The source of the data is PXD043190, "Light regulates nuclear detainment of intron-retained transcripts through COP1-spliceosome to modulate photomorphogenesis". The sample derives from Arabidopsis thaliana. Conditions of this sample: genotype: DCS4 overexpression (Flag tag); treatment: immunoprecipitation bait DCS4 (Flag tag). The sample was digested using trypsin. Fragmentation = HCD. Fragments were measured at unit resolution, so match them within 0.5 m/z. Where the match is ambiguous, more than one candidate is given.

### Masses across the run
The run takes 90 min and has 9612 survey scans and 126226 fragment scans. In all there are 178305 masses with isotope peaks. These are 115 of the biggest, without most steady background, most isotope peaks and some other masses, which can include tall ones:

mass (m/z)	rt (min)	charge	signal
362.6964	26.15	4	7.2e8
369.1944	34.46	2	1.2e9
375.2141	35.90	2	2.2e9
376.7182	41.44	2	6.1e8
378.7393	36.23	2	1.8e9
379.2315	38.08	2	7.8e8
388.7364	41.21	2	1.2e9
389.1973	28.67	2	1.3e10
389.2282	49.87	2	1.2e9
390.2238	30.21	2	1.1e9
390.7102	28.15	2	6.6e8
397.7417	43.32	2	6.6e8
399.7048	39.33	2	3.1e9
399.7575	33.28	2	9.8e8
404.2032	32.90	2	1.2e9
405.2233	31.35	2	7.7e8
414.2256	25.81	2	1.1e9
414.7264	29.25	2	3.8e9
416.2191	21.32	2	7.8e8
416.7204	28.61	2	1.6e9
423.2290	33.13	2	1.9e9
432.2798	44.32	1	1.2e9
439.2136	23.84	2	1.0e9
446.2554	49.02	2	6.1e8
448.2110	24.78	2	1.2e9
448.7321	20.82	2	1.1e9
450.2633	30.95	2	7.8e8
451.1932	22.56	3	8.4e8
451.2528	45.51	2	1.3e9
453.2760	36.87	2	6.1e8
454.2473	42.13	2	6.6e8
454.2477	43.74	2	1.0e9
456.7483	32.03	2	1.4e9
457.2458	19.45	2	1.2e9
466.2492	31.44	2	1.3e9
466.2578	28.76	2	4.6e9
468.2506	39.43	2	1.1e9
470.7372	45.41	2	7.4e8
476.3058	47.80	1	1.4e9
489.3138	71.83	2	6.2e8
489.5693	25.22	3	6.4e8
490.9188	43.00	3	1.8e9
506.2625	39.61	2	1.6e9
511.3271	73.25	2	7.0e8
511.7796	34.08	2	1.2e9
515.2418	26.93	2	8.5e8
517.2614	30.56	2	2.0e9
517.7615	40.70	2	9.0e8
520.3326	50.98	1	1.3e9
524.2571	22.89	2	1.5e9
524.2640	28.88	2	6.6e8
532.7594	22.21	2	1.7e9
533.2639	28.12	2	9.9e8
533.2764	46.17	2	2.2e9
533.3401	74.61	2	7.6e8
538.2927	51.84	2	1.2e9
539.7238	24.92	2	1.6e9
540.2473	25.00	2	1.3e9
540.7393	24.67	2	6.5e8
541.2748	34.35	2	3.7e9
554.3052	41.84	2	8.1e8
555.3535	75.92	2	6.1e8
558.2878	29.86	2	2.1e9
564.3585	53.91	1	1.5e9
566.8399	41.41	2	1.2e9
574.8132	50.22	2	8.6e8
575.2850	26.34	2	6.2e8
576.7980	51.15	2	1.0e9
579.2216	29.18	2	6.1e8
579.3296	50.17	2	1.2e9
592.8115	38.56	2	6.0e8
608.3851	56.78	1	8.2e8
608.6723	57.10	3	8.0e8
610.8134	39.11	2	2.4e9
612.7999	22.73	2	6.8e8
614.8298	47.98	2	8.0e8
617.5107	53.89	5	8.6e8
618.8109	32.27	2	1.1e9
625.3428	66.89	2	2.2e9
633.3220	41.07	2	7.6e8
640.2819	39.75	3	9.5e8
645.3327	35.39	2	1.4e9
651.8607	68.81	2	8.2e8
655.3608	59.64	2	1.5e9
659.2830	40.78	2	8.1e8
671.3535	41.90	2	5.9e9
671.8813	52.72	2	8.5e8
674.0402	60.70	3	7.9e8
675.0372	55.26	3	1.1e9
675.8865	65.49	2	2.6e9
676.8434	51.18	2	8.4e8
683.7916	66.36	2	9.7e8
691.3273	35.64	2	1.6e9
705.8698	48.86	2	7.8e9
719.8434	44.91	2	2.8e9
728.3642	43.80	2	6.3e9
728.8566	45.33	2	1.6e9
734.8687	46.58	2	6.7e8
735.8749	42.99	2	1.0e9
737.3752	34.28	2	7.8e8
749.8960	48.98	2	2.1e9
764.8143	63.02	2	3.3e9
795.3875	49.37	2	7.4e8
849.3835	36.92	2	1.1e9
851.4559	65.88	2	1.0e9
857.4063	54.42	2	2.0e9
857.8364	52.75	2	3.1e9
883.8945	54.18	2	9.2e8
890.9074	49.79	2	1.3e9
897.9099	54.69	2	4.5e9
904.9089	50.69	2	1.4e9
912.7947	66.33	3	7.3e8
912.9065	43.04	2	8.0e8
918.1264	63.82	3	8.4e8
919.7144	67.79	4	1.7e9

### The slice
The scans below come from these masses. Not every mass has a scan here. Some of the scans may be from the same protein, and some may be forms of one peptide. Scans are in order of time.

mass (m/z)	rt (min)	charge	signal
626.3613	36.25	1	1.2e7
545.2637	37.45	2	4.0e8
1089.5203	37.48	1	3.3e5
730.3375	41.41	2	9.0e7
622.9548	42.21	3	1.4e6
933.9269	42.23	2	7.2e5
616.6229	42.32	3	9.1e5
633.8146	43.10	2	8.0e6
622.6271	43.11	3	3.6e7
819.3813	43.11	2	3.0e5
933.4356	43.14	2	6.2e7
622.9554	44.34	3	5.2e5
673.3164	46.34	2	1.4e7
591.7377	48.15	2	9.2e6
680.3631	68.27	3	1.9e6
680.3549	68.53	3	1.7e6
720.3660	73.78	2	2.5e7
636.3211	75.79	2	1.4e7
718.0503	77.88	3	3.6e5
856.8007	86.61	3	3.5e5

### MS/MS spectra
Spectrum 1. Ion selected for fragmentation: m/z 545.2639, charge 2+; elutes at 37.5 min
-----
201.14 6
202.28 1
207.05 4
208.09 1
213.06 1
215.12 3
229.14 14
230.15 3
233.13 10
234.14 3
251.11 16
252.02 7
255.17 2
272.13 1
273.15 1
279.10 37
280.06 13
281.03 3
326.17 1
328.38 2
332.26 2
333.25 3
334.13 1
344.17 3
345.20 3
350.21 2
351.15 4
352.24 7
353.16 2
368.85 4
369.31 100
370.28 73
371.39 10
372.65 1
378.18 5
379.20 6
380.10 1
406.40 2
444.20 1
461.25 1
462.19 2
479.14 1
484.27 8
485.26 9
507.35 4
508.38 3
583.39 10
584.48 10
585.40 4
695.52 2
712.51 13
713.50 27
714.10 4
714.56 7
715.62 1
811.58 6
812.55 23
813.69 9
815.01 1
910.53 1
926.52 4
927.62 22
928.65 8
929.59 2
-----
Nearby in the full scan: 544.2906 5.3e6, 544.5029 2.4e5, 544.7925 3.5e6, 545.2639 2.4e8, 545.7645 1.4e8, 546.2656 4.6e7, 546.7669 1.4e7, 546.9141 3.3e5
Proposed peptide: YDVEVDPPR - 99%
Matched peaks:
* 369.31 = y3+
* 279.10 = b2+
* 251.11 = a2+
* 712.51 = y6+
* 583.39 = y5+
* 484.27 = y4+
* 352.24 = y3-NH3+
* 811.58 = y7+
* 378.18 = b3+
* 926.52 = y8+
* 507.35 = b4+
* 695.52 = y6-NH3+
* 353.16 = y3-NH3+ isotope

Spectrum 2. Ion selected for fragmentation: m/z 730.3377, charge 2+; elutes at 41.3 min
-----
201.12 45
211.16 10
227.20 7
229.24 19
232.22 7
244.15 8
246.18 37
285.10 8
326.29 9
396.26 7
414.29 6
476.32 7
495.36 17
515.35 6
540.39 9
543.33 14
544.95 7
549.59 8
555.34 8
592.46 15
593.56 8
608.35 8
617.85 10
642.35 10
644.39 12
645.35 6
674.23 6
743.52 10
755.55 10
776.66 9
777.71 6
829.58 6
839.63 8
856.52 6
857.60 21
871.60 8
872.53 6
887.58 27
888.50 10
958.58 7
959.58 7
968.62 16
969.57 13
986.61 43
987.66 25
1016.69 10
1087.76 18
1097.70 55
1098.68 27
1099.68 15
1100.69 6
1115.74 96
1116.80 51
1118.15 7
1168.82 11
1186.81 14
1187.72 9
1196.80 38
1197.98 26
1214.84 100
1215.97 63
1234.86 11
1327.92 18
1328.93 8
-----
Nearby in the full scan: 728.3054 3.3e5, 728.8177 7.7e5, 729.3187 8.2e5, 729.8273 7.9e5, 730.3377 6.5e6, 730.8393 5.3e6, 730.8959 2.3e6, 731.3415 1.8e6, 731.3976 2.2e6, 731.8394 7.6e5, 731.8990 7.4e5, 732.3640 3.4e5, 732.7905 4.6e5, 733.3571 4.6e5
Proposed peptide: EVDQTFHEEVIN - 99%
Matched peaks:
* 1214.84 = b10+
* 1115.74 = b9+
* 1215.97 = b10+ isotope
* 1097.70 = b9-H2O+
* 201.12 = a2+
* 986.61 = b8+
* 1196.80 = b10-H2O+
* 246.18 = y2+
* 887.58 = y7+
* 1197.98 = b10-H2O+ isotope
* 987.66 = b8+ isotope
* 857.60 = b7+
* 229.24 = b2+
* 1327.92 = b11+
* 968.62 = b8-H2O+
* 211.16 = b2-H2O+
* 888.50 = y7+ isotope
* 326.29 = b3-H2O+
* 839.63 = b7-H2O+
* 1328.93 = b11+ isotope
* 555.34 = b5-H2O+
* 958.58 = a8+
* 829.58 = a7+

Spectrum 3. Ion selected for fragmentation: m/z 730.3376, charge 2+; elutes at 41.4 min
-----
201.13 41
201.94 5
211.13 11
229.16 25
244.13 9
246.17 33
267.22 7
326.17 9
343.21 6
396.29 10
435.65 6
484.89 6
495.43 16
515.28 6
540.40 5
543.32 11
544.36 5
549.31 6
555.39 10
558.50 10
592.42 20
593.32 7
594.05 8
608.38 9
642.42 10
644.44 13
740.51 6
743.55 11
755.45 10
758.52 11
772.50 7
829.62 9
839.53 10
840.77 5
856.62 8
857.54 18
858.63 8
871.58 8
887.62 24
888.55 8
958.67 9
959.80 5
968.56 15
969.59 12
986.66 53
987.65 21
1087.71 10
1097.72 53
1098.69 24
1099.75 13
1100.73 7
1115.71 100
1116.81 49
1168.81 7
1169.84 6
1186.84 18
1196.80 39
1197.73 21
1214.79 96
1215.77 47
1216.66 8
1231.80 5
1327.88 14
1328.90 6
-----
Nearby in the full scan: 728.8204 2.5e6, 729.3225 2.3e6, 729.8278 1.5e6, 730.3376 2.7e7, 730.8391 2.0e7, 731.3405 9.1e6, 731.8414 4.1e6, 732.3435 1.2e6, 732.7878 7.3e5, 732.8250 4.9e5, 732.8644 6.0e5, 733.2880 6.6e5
The same precursor as scan 2 and at about the same time. Recurring here: that scan's b7+, b8+, b9+, b10+, b11+, y2+ and y7+.
Proposed peptide: EVDQTFHEEVIN - 99%
Matched peaks:
* 1115.71 = b9+
* 1214.79 = b10+
* 1097.72 = b9-H2O+
* 986.66 = b8+
* 1215.77 = b10+ isotope
* 1196.80 = b10-H2O+
* 246.17 = y2+
* 887.62 = y7+
* 987.65 = b8+ isotope
* 857.54 = b7+
* 968.56 = b8-H2O+
* 1327.88 = b11+
* 555.39 = b5-H2O+
* 558.50 = b9++
* 839.53 = b7-H2O+
* 1087.71 = a9+
* 958.67 = a8+
* 829.62 = a7+
* 888.55 = y7+ isotope
* 858.63 = b7+ isotope
* 740.51 = y6+
* 1328.90 = b11+ isotope
* 1231.80 = y10+

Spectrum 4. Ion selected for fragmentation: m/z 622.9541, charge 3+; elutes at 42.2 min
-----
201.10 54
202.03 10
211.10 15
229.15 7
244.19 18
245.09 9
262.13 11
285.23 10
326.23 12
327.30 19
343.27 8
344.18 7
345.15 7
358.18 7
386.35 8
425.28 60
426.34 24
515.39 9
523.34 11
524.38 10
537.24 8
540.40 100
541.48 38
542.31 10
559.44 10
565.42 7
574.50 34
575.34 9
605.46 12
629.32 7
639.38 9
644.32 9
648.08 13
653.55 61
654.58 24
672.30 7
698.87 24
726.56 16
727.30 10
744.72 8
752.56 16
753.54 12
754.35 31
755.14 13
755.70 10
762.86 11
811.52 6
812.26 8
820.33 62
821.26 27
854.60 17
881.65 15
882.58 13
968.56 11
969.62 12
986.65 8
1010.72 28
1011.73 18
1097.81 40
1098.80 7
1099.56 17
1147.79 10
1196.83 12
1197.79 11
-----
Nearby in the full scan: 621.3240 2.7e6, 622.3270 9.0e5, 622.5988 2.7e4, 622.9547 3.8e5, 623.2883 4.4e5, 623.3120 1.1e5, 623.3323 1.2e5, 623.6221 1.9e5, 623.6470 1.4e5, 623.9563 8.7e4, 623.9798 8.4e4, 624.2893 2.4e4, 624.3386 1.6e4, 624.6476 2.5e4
Against scan 2, the neutral mass is about 407.18 Da heavier. Shared peaks include scan 2's b2+ and b8+. Moved by the same mass: scan 2's y2+ to 653.55 (y5+ here).
Proposed peptide: EVDQTFHEEVIN(deam)YSR - 98%
Matched peaks:
* 540.40 = y4+
* 820.33 = y13++
* 653.55 = y5+
* 425.28 = y3+
* 201.10 = a2+
* 541.48 = y4+ isotope
* 574.50 = y9++
* 1010.72 = y8+
* 426.34 = y3+ isotope
* 654.58 = y5+ isotope
* 327.30 = y5++ or b3-NH3+
* 1011.73 = y8+ isotope
* 752.56 = y6+
* 881.65 = y7+
* 648.08 = y10++
* 326.23 = b3-H2O+
* 262.13 = y2+
* 523.34 = y4-NH3+
* 968.56 = b8-H2O+
* 1147.79 = y9+
* 986.65 = b8+
* 229.15 = b2+
* 565.42 = y9-H2O++

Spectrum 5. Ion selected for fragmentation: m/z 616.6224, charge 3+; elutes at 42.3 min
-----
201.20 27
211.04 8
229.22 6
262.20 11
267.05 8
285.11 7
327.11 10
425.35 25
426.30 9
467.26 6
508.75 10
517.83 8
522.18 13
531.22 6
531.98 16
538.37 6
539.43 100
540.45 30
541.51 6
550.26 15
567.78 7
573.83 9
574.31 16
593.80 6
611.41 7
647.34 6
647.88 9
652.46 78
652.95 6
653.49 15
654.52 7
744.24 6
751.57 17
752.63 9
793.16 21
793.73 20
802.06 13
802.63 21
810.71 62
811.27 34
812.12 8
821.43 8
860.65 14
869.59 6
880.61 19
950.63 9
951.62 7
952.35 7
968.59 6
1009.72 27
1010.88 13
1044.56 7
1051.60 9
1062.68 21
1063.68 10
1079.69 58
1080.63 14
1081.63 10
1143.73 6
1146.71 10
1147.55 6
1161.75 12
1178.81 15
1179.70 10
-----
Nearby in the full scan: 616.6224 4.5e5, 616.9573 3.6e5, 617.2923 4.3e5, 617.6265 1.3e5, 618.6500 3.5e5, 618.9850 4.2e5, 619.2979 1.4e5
Against scan 4, the neutral mass is about 19.00 Da lighter. Recurring here: scan 4's b2+, y2+ and y3+. Shifted by that mass, divided by the ion's charge: scan 4's y13++ to 810.71.
Proposed peptide: EVDQT(-h2o)FHEEVINYSR - 60% or EVD(-h2o)QTFHEEVINYSR - 25% or something unlisted - 15%
The site of the modification is ambiguous.
Matched peaks, taking the likeliest candidate:
* 539.43 = y4+
* 652.46 = y5+
* 810.71 = y13++
* 540.45 = y4+ isotope
* 1009.72 = y8+
* 201.20 = a2+
* 425.35 = y3+
* 880.61 = y7+
* 751.57 = y6+
* 1010.88 = y8+ isotope
* 262.20 = y2+
* 1146.71 = y9+
* 426.30 = y3+ isotope
* 573.83 = y9++ or y14+++
* 752.63 = y6+ isotope
* 821.43 = b7-H2O+
* 538.37 = b5-NH3+
* 1147.55 = y9+ isotope
* 229.22 = b2+
* 968.59 = b8+

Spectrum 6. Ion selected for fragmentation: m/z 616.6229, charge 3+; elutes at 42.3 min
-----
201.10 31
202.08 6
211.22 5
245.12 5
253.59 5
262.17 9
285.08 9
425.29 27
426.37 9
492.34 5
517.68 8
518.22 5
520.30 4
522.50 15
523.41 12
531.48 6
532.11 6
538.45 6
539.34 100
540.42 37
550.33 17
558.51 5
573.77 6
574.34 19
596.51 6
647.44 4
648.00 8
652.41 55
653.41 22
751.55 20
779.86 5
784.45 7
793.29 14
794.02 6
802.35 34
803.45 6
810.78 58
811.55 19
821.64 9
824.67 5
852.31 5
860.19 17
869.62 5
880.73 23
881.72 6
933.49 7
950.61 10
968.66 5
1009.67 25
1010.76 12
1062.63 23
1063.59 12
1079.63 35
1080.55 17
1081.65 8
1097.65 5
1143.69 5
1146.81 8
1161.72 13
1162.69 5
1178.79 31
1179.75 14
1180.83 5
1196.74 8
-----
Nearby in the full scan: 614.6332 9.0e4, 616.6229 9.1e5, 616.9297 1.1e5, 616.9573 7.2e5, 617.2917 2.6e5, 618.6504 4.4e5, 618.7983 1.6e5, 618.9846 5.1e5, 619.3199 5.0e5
Compared with scan 4, this peptide measures about 18.99 Da lighter. Shared peaks include scan 4's y2+ and y3+. Moved by the same mass, divided by the ion's charge: that scan's y13++ to 810.78.
Proposed peptide: EVD(-h2o)QTFHEEVINYSR - 55% or EVDQT(-h2o)FHEEVINYSR - 30% or something unlisted - 15%
The site of the modification is ambiguous.
Matched peaks, taking the likeliest candidate:
* 539.34 = y4+
* 810.78 = y13++
* 652.41 = y5+
* 540.42 = y4+ isotope
* 201.10 = a2+
* 425.29 = y3+
* 1009.67 = y8+
* 653.41 = y5+ isotope
* 751.55 = y6+
* 860.19 = y14++
* 1010.76 = y8+ isotope
* 262.17 = y2+
* 426.37 = y3+ isotope
* 1196.74 = b10+
* 794.02 = b13++
* 211.22 = b2-H2O+
* 245.12 = y2-NH3+
* 1097.65 = b9+
* 647.44 = y10++

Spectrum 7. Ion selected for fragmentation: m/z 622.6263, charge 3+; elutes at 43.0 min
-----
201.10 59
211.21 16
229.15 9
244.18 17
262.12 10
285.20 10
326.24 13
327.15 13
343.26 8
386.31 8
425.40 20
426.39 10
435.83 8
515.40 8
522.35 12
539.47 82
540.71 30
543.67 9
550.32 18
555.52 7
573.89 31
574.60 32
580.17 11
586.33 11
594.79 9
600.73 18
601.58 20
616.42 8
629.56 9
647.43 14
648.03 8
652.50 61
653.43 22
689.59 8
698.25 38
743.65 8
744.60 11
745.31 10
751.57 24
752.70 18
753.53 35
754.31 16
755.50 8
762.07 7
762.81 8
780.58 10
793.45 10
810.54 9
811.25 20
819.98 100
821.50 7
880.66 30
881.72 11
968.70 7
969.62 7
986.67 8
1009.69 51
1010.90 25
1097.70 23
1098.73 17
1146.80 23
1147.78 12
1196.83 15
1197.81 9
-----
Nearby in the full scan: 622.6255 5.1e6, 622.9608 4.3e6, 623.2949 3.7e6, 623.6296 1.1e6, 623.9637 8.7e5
Relative to scan 4, the neutral mass is about 0.98 Da lighter. Recurring here: that scan's b2+, b8+ and y3+.
Proposed peptide: EVDQTFHEEVINYSR - 99%
Matched peaks:
* 539.47 = y4+
* 652.50 = y5+
* 1009.69 = y8+
* 698.25 = y11++
* 573.89 = y9++
* 880.66 = y7+
* 751.57 = y6+
* 1146.80 = y9+
* 653.43 = y5+ isotope
* 425.40 = y3+
* 211.21 = b2-H2O+
* 647.43 = y10++
* 326.24 = b3-H2O+
* 1147.78 = y9+ isotope
* 881.72 = y7+ isotope
* 810.54 = y13-H2O++
* 229.15 = b2+
* 986.67 = b8+
* 555.52 = b5-H2O+
* 762.07 = y12++
* 968.70 = b8-H2O+

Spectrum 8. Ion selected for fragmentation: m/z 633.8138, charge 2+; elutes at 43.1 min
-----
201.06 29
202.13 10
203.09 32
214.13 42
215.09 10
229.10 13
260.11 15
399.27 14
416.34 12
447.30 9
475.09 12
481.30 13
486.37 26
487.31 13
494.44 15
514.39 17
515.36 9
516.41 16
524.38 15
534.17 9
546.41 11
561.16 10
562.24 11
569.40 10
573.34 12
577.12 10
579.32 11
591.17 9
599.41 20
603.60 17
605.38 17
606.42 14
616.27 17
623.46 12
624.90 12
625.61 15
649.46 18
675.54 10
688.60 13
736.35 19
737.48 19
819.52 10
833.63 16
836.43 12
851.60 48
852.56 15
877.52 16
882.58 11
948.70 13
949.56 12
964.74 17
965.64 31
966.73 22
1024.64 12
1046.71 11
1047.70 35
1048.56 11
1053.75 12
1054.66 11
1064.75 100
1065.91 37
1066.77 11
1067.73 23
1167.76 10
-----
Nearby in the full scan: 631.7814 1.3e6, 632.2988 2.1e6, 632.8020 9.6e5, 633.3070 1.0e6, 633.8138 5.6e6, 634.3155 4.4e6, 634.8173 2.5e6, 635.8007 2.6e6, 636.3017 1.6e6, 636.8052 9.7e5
Proposed peptide: VNSDYKELDIA - 99%
Matched peaks:
* 1064.75 = b9+
* 851.60 = y7+
* 214.13 = b2+
* 1065.91 = b9+ isotope
* 203.09 = y2+
* 852.56 = y7+ isotope
* 399.27 = b4-NH3+
* 688.60 = y6+
* 624.90 = precursor-H2O++
* 1053.75 = y9+
* 836.43 = b7+
* 416.34 = b4+
* 579.32 = b5+
* 819.52 = b7-NH3+
* 1167.76 = y10+

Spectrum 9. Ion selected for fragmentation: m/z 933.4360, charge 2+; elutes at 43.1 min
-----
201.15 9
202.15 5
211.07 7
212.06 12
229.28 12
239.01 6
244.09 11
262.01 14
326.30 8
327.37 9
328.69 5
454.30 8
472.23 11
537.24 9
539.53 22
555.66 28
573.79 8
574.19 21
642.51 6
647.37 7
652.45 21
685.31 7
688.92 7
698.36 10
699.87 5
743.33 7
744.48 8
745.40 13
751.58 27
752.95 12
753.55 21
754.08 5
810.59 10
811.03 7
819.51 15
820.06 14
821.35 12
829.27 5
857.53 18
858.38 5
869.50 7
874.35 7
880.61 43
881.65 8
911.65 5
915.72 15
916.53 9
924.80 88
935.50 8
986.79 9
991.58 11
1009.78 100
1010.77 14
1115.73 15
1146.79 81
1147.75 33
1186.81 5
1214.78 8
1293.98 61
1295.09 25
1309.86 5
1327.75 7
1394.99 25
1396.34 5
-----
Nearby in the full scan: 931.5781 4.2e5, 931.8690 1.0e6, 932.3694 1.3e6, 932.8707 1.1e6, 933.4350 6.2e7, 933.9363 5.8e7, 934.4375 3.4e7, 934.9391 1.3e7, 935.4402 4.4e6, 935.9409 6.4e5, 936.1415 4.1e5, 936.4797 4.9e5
The same neutral mass as scan 7, in a different charge state and at about the same time. The peaks in common include that scan's y4+, y5+, y6+, y7+, y8+, y9+, y9++ and y10++.
Proposed peptide: EVDQTFHEEVINYSR - 99%
Matched peaks:
* 1009.78 = y8+
* 924.80 = precursor-H2O++
* 1146.79 = y9+
* 1293.98 = y10+
* 880.61 = y7+
* 1147.75 = y9+ isotope
* 751.58 = y6+
* 1394.99 = y11+
* 1295.09 = y10+ isotope
* 539.53 = y4+
* 652.45 = y5+
* 574.19 = y9++
* 857.53 = b7+
* 1115.73 = b9+
* 819.51 = y13++
* 1010.77 = y8+ isotope
* 229.28 = b2+
* 472.23 = b4+
* 991.58 = y8-H2O+
* 810.59 = y13-H2O++
* 986.79 = b8+
* 201.15 = a2+
* 881.65 = y7+ isotope
* 454.30 = b4-H2O+
* 326.30 = b3-H2O+
* 1214.78 = b10+
* 647.37 = y10++
* 1327.75 = b11+
* 1309.86 = b11-H2O+
* 858.38 = b7+ isotope
* 1186.81 = a10+

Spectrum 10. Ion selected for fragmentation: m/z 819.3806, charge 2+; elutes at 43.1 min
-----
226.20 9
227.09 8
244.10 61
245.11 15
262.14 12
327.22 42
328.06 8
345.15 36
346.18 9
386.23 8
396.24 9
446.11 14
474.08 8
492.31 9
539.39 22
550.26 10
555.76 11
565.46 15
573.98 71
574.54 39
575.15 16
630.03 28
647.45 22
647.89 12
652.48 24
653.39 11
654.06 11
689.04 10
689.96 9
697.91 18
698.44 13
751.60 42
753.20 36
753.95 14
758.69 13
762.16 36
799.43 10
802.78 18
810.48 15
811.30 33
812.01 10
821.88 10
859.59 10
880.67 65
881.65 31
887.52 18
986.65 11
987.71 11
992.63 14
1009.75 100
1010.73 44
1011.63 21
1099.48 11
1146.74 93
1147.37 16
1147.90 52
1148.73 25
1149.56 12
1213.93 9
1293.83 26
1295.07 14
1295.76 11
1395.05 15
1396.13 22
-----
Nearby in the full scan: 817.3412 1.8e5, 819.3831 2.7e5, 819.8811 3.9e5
Relative to scan 7, the neutral mass is about 228.11 Da lighter. The two peak together, so the shorter may have broken off the longer in the ion source. Recurring here: that scan's y6+, y7+, y8+, y9+, y9++, y10++, y11++ and y12++.
Proposed peptide: DQTFHEEVINYSR - 99%
Matched peaks:
* 1009.75 = y8+
* 1146.74 = y9+
* 573.98 = y9++
* 880.67 = y7+
* 244.10 = b2+
* 1010.73 = y8+ isotope
* 751.60 = y6+
* 327.22 = b3-H2O+
* 345.15 = b3+
* 762.16 = y12++
* 753.20 = y12-H2O++
* 881.65 = y7+ isotope
* 1293.83 = y10+
* 652.48 = y5+
* 539.39 = y4+
* 647.45 = y10++
* 697.91 = y11++
* 887.52 = b7+
* 810.48 = precursor-H2O++
* 992.63 = y8-NH3+
* 986.65 = b8+
* 653.39 = y5+ isotope
* 689.04 = b11++ or y11-H2O++
* 492.31 = b4+
* 226.20 = b2-H2O+

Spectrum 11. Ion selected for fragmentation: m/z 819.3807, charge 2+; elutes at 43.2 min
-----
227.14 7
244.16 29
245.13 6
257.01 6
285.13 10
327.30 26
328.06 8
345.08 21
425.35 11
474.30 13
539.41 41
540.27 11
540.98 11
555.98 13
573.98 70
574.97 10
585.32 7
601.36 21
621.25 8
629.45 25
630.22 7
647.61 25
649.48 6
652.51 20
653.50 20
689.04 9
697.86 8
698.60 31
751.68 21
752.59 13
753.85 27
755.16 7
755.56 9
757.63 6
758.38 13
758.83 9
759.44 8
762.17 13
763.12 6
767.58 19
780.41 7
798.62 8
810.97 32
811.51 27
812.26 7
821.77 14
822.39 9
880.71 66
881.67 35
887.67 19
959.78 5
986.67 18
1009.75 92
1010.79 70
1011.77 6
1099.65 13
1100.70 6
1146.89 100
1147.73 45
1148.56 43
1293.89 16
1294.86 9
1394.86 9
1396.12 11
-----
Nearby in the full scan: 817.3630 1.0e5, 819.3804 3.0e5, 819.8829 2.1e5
The same precursor as scan 10 and at about the same time. The peaks in common include scan 10's y6+, y7+, y8+, y9+, y9++, y10+, y10++ and y12++.
Proposed peptide: DQTFHEEVINYSR - 99%
Matched peaks:
* 1146.89 = y9+
* 1009.75 = y8+
* 1010.79 = y8+ isotope
* 573.98 = y9++
* 880.71 = y7+
* 1147.73 = y9+ isotope
* 539.41 = y4+
* 881.67 = y7+ isotope
* 244.16 = b2+
* 327.30 = b3-H2O+
* 629.45 = b5+
* 647.61 = y10++
* 751.68 = y6+
* 601.36 = a5+
* 652.51 = y5+
* 887.67 = b7+
* 986.67 = b8+
* 1293.89 = y10+
* 1099.65 = b9+
* 762.17 = y12++
* 752.59 = y6+ isotope
* 758.38 = b6+
* 474.30 = b4-H2O+
* 425.35 = y3+
* 540.27 = y4+ isotope
* 1394.86 = y11+
* 1294.86 = y10+ isotope
* 689.04 = b11++ or y11-H2O++
* 227.14 = b2-NH3+
* 1100.70 = b9+ isotope

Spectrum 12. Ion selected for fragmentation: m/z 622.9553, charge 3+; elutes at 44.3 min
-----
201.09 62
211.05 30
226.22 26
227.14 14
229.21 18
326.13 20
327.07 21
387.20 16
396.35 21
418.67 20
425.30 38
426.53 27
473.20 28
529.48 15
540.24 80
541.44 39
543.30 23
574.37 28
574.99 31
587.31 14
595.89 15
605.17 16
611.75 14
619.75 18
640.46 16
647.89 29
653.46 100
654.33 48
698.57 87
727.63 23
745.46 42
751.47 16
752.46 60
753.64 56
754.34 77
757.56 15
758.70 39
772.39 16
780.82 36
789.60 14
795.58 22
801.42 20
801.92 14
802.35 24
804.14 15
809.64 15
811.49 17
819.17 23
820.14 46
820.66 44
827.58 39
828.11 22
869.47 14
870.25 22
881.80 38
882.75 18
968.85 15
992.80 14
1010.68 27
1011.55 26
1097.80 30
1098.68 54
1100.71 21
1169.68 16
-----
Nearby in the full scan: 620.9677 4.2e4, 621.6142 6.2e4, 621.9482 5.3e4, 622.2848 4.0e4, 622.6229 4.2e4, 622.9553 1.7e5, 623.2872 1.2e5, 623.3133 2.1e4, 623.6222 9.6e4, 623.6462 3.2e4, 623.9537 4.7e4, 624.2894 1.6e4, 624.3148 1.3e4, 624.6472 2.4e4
Same precursor as scan 4, but 2 min later. The peaks in common include scan 4's b2+, y3+, y4+, y5+, y6+, y8+, y10++ and y13++.
Proposed peptide: EVDQTFHEEVIN(deam)YSR - 99%
Matched peaks:
* 653.46 = y5+
* 698.57 = y11++
* 540.24 = y4+
* 201.09 = a2+
* 752.46 = y6+
* 654.33 = y5+ isotope
* 820.14 = y13++
* 425.30 = y3+
* 647.89 = y10++
* 1010.68 = y8+
* 229.21 = b2+
* 869.47 = y14++

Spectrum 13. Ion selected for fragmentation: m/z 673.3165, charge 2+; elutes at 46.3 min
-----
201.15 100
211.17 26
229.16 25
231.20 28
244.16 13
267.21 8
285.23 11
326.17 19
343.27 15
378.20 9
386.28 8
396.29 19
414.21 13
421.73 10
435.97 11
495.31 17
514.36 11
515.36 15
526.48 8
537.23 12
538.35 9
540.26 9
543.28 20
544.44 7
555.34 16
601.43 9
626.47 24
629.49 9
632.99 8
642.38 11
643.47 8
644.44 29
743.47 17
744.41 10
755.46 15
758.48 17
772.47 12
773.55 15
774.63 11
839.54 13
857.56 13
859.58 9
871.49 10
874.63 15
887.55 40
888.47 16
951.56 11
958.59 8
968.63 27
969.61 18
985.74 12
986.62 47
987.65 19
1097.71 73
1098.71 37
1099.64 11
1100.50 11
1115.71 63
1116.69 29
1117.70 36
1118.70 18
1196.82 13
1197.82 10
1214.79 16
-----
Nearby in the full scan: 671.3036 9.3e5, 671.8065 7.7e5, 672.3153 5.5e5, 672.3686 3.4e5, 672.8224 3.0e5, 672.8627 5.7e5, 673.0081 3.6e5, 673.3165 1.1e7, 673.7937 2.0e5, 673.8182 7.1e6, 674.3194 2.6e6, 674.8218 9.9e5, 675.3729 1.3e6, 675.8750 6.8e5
Against scan 3, this peptide measures about 114.04 Da lighter. The peaks in common include scan 3's b7+, b8+, b9+ and b10+. Shifted by that mass: that scan's y6+ to 626.47 (y5+ here), y7+ to 773.55 (y6+ here), y10+ to 1117.70 (y9+ here).
Proposed peptide: EVDQTFHEEVI - 99%
Matched peaks:
* 201.15 = a2+
* 1097.71 = b9-H2O+
* 1115.71 = b9+
* 986.62 = b8+
* 1098.71 = b9-H2O+ isotope
* 1117.70 = y9+
* 1116.69 = b9+ isotope
* 231.20 = y2+
* 968.63 = b8-H2O+
* 211.17 = b2-H2O+
* 229.16 = b2+
* 626.47 = y5+
* 987.65 = b8+ isotope
* 326.17 = b3-H2O+
* 969.61 = b8-H2O+ isotope
* 1118.70 = y9+ isotope
* 1214.79 = b10+
* 555.34 = b5-H2O+
* 773.55 = y6+
* 874.63 = y7+
* 1196.82 = b10-H2O+
* 839.54 = b7-H2O+
* 857.56 = b7+
* 1197.82 = b10-H2O+ isotope

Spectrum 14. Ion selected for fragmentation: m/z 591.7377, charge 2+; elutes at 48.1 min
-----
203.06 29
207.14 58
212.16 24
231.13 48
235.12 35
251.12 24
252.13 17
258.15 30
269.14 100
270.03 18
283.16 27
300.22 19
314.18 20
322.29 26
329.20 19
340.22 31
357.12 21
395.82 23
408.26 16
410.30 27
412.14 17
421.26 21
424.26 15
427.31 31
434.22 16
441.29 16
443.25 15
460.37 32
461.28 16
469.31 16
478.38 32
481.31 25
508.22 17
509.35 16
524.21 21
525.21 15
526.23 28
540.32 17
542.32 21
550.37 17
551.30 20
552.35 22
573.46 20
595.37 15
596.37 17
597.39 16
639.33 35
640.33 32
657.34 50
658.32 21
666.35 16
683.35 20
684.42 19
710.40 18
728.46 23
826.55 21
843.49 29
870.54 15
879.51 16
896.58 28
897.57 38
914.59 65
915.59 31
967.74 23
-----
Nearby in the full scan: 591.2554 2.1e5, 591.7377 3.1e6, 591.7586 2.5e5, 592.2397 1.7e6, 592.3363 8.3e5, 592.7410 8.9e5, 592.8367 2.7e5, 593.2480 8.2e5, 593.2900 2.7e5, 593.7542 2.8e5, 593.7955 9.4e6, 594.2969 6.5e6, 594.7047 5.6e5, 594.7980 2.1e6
Proposed peptide: DDSGPNAWAYS - 99%
Matched peaks:
* 269.14 = y2+
* 657.34 = b7+
* 231.13 = b2+
* 639.33 = b7-H2O+
* 340.22 = y3+
* 843.49 = b8+
* 203.06 = a2+
* 526.23 = y4+
* 251.12 = y2-H2O+
* 658.32 = b7+ isotope
* 357.12 = b4-H2O+
* 300.22 = b3-H2O+

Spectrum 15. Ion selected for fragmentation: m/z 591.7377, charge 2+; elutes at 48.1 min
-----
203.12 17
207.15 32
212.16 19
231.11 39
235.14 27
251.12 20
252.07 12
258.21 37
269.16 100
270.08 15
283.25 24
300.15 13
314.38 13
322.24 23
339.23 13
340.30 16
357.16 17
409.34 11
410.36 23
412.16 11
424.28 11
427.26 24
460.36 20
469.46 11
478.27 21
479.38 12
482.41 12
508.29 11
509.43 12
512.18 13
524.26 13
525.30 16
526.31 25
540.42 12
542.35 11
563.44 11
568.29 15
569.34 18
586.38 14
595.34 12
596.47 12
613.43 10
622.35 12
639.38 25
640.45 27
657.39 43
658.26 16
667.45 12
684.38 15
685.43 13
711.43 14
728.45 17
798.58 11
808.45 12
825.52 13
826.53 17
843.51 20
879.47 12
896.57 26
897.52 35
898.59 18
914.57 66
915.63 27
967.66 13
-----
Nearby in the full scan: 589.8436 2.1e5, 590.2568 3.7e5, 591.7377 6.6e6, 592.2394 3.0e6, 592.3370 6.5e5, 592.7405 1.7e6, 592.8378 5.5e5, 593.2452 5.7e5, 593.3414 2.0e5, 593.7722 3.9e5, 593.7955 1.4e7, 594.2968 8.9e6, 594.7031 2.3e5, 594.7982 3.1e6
The same precursor as scan 14 and at about the same time. Recurring here: that scan's b2+, b7+, b8+, y2+, y3+ and y4+.
Proposed peptide: DDSGPNAWAYS - 99%
Matched peaks:
* 269.16 = y2+
* 914.57 = b9+
* 657.39 = b7+
* 231.11 = b2+
* 915.63 = b9+ isotope
* 639.38 = b7-H2O+
* 526.31 = y4+
* 322.24 = y3-H2O+
* 843.51 = b8+
* 357.16 = b4-H2O+
* 203.12 = a2+
* 340.30 = y3+
* 658.26 = b7+ isotope
* 568.29 = b6-H2O+
* 586.38 = b6+
* 711.43 = y6+
* 300.15 = b3-H2O+
* 808.45 = y7+
* 508.29 = y4-H2O+

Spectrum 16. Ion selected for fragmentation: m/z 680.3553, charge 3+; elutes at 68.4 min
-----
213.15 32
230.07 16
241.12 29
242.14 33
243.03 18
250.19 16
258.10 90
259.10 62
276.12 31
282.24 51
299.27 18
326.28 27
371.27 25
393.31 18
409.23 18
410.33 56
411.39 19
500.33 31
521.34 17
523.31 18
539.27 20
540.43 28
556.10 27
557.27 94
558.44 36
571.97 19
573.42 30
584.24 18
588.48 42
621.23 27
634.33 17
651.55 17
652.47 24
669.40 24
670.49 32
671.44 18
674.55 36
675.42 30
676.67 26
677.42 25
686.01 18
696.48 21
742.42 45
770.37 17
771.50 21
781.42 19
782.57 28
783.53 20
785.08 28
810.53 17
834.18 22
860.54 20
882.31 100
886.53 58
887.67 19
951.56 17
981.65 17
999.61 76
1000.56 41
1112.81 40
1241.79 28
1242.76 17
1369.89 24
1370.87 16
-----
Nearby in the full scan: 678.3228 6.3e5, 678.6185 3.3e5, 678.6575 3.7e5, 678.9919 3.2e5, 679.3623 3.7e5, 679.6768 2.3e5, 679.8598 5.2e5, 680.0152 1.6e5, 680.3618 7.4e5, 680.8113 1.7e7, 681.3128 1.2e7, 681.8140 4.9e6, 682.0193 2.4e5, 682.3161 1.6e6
Proposed peptide: TKDLDTPDLLEQLPALQE - 99%
Matched peaks:
* 882.31 = b16++
* 557.27 = y5+ or b10++
* 999.61 = b9+
* 886.53 = b8+
* 1000.56 = b9+ isotope
* 1112.81 = b10+
* 670.49 = y6+
* 500.33 = b9++
* 276.12 = y2+
* 573.42 = b5+
* 540.43 = y5-NH3+
* 1241.79 = b11+
* 621.23 = b11++
* 676.67 = b12-H2O++
* 371.27 = y3-H2O+
* 652.47 = y6-H2O+
* 1369.89 = b12+
* 771.50 = b7+
* 887.67 = b8+ isotope
* 781.42 = y7-NH3+ or b14-H2O++
* 671.44 = y6+ isotope
* 1242.76 = b11+ isotope
* 981.65 = b9-H2O+
* 230.07 = b2+ or b4++
* 1370.87 = b12+ isotope

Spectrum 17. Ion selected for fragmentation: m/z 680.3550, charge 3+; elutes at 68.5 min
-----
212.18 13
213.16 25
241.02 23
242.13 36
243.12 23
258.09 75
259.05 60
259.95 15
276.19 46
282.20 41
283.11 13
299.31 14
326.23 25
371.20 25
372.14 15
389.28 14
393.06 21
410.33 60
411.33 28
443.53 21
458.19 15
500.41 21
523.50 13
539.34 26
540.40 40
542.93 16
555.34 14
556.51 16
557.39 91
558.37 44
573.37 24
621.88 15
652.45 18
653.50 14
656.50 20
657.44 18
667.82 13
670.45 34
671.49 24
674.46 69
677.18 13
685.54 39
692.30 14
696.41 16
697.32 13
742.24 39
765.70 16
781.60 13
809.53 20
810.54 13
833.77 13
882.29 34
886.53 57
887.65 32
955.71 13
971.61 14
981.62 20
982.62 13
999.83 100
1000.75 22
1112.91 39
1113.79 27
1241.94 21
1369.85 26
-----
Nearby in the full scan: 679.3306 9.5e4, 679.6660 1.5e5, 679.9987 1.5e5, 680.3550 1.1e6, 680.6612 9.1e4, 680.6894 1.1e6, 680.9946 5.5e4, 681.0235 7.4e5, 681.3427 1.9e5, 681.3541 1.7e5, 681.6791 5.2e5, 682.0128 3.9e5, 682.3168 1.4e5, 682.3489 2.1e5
The same precursor as scan 16 and at about the same time. Shared peaks include that scan's b5+, b8+, b9++, b12+, b16++, y2+ and y6+.
Proposed peptide: TKDLDTPDLLEQLPALQE - 99%
Matched peaks:
* 557.39 = y5+
* 674.46 = b6+
* 886.53 = b8+
* 276.19 = y2+
* 558.37 = y5+ isotope
* 540.40 = y5-NH3+
* 742.24 = b13++
* 685.54 = b12++
* 882.29 = b16++
* 670.45 = y6+
* 887.65 = b8+ isotope
* 539.34 = y5-H2O+
* 1369.85 = b12+
* 213.16 = b2-NH3+
* 573.37 = b5+
* 500.41 = b9++
* 656.50 = b6-H2O+
* 981.62 = b9-H2O+
* 652.45 = y6-H2O+
* 555.34 = b5-H2O+
* 389.28 = y3+
* 781.60 = b14-H2O++ or y7-NH3+
* 212.18 = b2-H2O+
* 982.62 = b9-H2O+ isotope

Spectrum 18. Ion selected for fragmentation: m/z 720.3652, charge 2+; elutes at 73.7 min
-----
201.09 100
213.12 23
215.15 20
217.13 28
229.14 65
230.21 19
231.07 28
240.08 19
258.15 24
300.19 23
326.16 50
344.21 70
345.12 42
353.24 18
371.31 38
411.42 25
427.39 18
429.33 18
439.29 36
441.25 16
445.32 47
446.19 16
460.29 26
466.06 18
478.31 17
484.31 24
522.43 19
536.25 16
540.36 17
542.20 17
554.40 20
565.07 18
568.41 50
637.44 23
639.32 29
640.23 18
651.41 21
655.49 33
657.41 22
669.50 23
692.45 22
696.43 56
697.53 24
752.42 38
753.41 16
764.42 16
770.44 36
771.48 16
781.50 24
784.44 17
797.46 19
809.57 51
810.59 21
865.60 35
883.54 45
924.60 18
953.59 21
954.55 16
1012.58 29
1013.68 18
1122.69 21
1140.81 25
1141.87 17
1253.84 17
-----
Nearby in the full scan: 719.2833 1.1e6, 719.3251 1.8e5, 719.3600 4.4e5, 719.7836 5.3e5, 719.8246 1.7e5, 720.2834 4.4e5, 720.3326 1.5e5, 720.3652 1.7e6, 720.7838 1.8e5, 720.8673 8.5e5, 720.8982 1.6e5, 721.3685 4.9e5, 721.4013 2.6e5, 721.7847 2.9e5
Proposed peptide: DLDTPDLLEQLPA - 99%
Matched peaks:
* 201.09 = a2+
* 344.21 = b3+
* 229.14 = b2+
* 326.16 = b3-H2O+
* 445.32 = b4+
* 883.54 = b8+
* 752.42 = b7-H2O+
* 770.44 = b7+
* 865.60 = b8-H2O+
* 1012.58 = b9+
* 639.32 = b6-H2O+
* 300.19 = y3+
* 657.41 = b6+
* 1122.69 = b10-H2O+
* 1013.68 = b9+ isotope
* 540.36 = y5-NH3+
* 1253.84 = b11+
* 542.20 = b5+
* 446.19 = b4+ isotope
* 753.41 = b7-H2O+ isotope
* 771.48 = b7+ isotope

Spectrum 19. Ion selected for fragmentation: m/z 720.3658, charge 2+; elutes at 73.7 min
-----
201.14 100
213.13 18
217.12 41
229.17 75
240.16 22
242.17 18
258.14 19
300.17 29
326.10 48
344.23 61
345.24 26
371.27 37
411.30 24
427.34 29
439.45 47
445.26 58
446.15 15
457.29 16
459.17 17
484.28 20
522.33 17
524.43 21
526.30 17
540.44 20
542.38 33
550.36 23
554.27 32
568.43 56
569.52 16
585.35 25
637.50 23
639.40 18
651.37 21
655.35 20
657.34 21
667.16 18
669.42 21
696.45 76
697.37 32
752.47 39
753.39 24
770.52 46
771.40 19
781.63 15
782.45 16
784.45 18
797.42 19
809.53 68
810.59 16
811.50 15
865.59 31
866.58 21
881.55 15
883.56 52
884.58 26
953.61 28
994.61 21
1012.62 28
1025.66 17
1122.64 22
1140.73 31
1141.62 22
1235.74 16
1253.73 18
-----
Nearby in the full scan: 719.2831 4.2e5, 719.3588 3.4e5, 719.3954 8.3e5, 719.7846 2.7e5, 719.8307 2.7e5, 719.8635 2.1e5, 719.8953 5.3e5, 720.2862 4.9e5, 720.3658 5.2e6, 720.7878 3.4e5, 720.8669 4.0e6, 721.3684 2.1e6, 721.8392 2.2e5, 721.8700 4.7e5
The same precursor as scan 18 and at about the same time. The peaks in common include that scan's b4+, b5+, b6+, b7+, b8+, b9+, b11+ and y3+.
Proposed peptide: DLDTPDLLEQLPA - 99%
Matched peaks:
* 201.14 = a2+
* 229.17 = b2+
* 344.23 = b3+
* 445.26 = b4+
* 883.56 = b8+
* 770.52 = b7+
* 752.47 = b7-H2O+
* 542.38 = b5+
* 1140.73 = b10+
* 865.59 = b8-H2O+
* 427.34 = b4-H2O+
* 300.17 = y3+
* 1012.62 = b9+
* 884.58 = b8+ isotope
* 411.30 = y4-NH3+
* 753.39 = b7-H2O+ isotope
* 1141.62 = b10+ isotope
* 1122.64 = b10-H2O+
* 657.34 = b6+
* 994.61 = b9-H2O+
* 866.58 = b8-H2O+ isotope
* 524.43 = b5-H2O+
* 771.40 = b7+ isotope
* 1253.73 = b11+
* 639.40 = b6-H2O+
* 1235.74 = b11-H2O+
* 881.55 = y8-NH3+
* 446.15 = b4+ isotope

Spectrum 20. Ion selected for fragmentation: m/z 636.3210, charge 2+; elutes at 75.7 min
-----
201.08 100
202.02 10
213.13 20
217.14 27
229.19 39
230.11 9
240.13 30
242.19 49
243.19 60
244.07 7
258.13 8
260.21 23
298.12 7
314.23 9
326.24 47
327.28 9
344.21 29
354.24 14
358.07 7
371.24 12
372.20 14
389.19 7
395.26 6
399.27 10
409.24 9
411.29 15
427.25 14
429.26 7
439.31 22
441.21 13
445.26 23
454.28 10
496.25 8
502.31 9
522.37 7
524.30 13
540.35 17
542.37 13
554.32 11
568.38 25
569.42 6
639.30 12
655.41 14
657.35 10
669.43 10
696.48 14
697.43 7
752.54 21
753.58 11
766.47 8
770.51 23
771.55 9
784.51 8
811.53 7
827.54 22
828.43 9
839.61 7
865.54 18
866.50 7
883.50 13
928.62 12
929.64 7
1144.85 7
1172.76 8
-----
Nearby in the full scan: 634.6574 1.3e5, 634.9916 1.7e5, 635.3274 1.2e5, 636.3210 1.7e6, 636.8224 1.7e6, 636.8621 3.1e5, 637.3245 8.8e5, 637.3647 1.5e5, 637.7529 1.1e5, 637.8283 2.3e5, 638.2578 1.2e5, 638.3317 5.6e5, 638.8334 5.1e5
Compared with scan 18, this peptide measures about 168.09 Da lighter. Recurring here: that scan's b2+, b3+, b4+, b5+, b6+, b7+ and b8+.
Proposed peptide: DLDTPDLLEQL - 99%
Matched peaks:
* 201.08 = a2+
* 243.19 = y2-NH3+ or y4-NH3++
* 242.19 = y2-H2O+
* 326.24 = b3-H2O+
* 229.19 = b2+
* 344.21 = b3+
* 445.26 = b4+
* 260.21 = y2+
* 770.51 = b7+
* 827.54 = y7+
* 865.54 = b8-H2O+
* 427.25 = b4-H2O+
* 372.20 = y3-NH3+
* 542.37 = b5+
* 883.50 = b8+
* 524.30 = b5-H2O+
* 928.62 = y8+
* 371.24 = y3-H2O+
* 639.30 = b6-H2O+
* 657.35 = b6+
* 771.55 = b7+ isotope
* 502.31 = y4+
* 828.43 = y7+ isotope
* 389.19 = y3+
* 929.64 = y8+ isotope

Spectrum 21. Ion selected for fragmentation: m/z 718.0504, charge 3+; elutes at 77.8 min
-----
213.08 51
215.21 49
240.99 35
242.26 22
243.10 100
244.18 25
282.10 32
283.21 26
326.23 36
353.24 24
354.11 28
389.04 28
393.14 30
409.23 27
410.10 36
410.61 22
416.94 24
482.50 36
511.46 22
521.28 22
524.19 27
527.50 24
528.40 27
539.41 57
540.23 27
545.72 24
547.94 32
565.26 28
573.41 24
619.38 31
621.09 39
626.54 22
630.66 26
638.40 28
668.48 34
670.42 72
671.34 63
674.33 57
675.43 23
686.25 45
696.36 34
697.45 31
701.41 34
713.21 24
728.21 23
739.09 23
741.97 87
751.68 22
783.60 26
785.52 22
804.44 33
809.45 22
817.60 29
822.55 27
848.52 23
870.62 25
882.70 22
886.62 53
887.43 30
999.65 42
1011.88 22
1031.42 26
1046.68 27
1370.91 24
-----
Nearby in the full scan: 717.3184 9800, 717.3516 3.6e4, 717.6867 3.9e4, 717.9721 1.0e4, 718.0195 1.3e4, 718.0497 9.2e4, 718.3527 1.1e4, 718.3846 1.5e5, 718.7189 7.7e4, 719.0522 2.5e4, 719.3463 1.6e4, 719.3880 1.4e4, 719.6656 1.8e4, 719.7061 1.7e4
Relative to scan 16, this peptide measures about 113.09 Da heavier. Recurring here: scan 16's b8+, b9+ and b16++. Shifted by that mass: scan 16's y2+ to 389.04 (y3+ here), y6+ to 783.60 (y7+ here).
Proposed peptide: TKDLDTPDLLEQLPALQEL - 90%
Matched peaks:
* 741.97 = b13++
* 670.42 = y6+
* 674.33 = b6+
* 886.62 = b8+
* 999.65 = b9+
* 547.94 = b10-H2O++
* 887.43 = b8+ isotope
* 389.04 = y3+
* 783.60 = y7+
* 573.41 = y5+ or b5+
* 675.43 = b6+ isotope
* 882.70 = b16++

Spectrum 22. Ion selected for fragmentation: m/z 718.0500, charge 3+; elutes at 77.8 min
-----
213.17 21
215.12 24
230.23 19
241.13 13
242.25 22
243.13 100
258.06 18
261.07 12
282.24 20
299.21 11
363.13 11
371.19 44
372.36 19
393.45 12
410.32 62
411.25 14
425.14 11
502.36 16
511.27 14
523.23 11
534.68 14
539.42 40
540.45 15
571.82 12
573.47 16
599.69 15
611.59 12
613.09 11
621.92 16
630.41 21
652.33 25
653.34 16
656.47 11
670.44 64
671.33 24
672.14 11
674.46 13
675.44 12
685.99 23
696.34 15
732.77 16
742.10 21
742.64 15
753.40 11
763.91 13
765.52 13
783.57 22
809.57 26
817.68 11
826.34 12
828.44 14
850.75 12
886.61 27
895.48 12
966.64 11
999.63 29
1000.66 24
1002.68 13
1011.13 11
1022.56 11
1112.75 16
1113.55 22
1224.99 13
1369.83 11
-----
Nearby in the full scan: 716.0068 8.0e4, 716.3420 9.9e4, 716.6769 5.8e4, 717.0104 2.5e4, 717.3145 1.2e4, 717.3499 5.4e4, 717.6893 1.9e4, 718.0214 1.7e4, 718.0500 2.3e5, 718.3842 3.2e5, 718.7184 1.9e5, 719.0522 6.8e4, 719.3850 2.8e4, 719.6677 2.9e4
The same precursor as scan 21 and at about the same time. Recurring here: that scan's b6+, b8+, b9+, b13++, y6+ and y7+.
Proposed peptide: TKDLDTPDLLEQLPALQEL - 99%
Matched peaks:
* 670.44 = y6+
* 999.63 = b9+
* 886.61 = b8+
* 671.33 = y6+ isotope
* 783.57 = y7+
* 742.10 = b13++
* 230.23 = b2+
* 1112.75 = b10+
* 573.47 = y5+
* 502.36 = y4+
* 674.46 = b6+
* 765.52 = y7-H2O+
* 826.34 = b15++
* 656.47 = b6-H2O+
* 1011.13 = b18++
* 1369.83 = b12+

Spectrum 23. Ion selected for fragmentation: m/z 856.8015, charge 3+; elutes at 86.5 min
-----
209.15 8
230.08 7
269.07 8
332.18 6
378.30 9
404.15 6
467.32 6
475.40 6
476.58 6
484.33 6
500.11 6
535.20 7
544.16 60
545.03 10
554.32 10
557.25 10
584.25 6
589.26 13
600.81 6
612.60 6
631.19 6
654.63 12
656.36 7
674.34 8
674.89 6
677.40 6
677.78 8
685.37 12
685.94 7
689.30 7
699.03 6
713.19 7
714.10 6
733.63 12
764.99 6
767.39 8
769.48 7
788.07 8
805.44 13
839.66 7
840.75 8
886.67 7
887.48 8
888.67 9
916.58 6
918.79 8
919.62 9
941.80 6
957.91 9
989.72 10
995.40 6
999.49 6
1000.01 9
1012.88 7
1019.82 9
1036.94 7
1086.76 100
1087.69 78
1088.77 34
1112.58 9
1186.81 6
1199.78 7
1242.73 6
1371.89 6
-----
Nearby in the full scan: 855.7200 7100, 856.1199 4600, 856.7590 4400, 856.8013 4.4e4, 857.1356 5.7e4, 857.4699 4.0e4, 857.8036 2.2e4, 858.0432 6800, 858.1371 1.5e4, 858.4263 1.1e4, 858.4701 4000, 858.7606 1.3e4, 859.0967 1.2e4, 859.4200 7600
Against scan 21, the neutral mass is about 416.25 Da heavier. Recurring here: that scan's b6+, b8+ and b9+. Moved by the same mass: that scan's y3+ to 805.44 (y6+ here), y6+ to 1086.76 (y9+ here), y7+ to 1199.78 (y10+ here).
Proposed peptide: TKDLDTPDLLEQLPALQELLFR - 99%
Matched peaks:
* 1086.76 = y9+
* 1087.69 = y9+ isotope
* 544.16 = y9++
* 805.44 = y6+
* 685.37 = b12++
* 989.72 = y8+
* 557.25 = b10++
* 1112.58 = b10+ or y19++
* 918.79 = y7+
* 677.78 = y5+
* 674.34 = b6+
* 1199.78 = y10+
* 886.67 = b8+
* 999.49 = b9+
* 612.60 = b11-H2O++

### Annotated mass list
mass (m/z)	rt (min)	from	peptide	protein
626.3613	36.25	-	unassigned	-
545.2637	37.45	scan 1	YDVEVDPPR	At5g35200
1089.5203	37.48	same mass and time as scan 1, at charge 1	YDVEVDPPR	At5g35200
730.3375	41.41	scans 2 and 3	EVDQTFHEEVIN	At5g35200
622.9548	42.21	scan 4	EVDQTFHEEVIN(deam)YSR	At5g35200
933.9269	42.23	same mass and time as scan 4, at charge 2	EVDQTFHEEVIN(deam)YSR	At5g35200
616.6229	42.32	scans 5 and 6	EVDQT(-h2o)FHEEVINYSR (site uncertain)	At5g35200
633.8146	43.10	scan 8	VNSDYKELDIA	At5g35200
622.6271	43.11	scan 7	EVDQTFHEEVINYSR	At5g35200
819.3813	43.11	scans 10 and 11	DQTFHEEVINYSR	At5g35200
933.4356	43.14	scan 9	EVDQTFHEEVINYSR	At5g35200
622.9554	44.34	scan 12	EVDQTFHEEVIN(deam)YSR	At5g35200
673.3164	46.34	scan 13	EVDQTFHEEVI	At5g35200
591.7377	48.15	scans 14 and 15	DDSGPNAWAYS	At5g35200
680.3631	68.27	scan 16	TKDLDTPDLLEQLPALQE	At5g35200
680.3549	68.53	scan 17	TKDLDTPDLLEQLPALQE	At5g35200
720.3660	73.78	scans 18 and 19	DLDTPDLLEQLPA	At5g35200
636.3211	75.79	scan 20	DLDTPDLLEQL	At5g35200
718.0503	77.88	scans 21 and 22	TKDLDTPDLLEQLPALQEL	At5g35200
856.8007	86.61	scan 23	TKDLDTPDLLEQLPALQELLFR	At5g35200

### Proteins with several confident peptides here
- Scans 1, 2, 3, 4, 5, 6, 7, 8, 9, 10, 11, 12, 13, 14, 15, 16, 17, 18, 19, 20, 21, 22 and 23: 12 peptides of Putative clathrin assembly protein At5g35200 (At5g35200, Q9LHS0). These scans cover residues 29-39, 105-119, 132-142 and 164-194 of its 544 residues.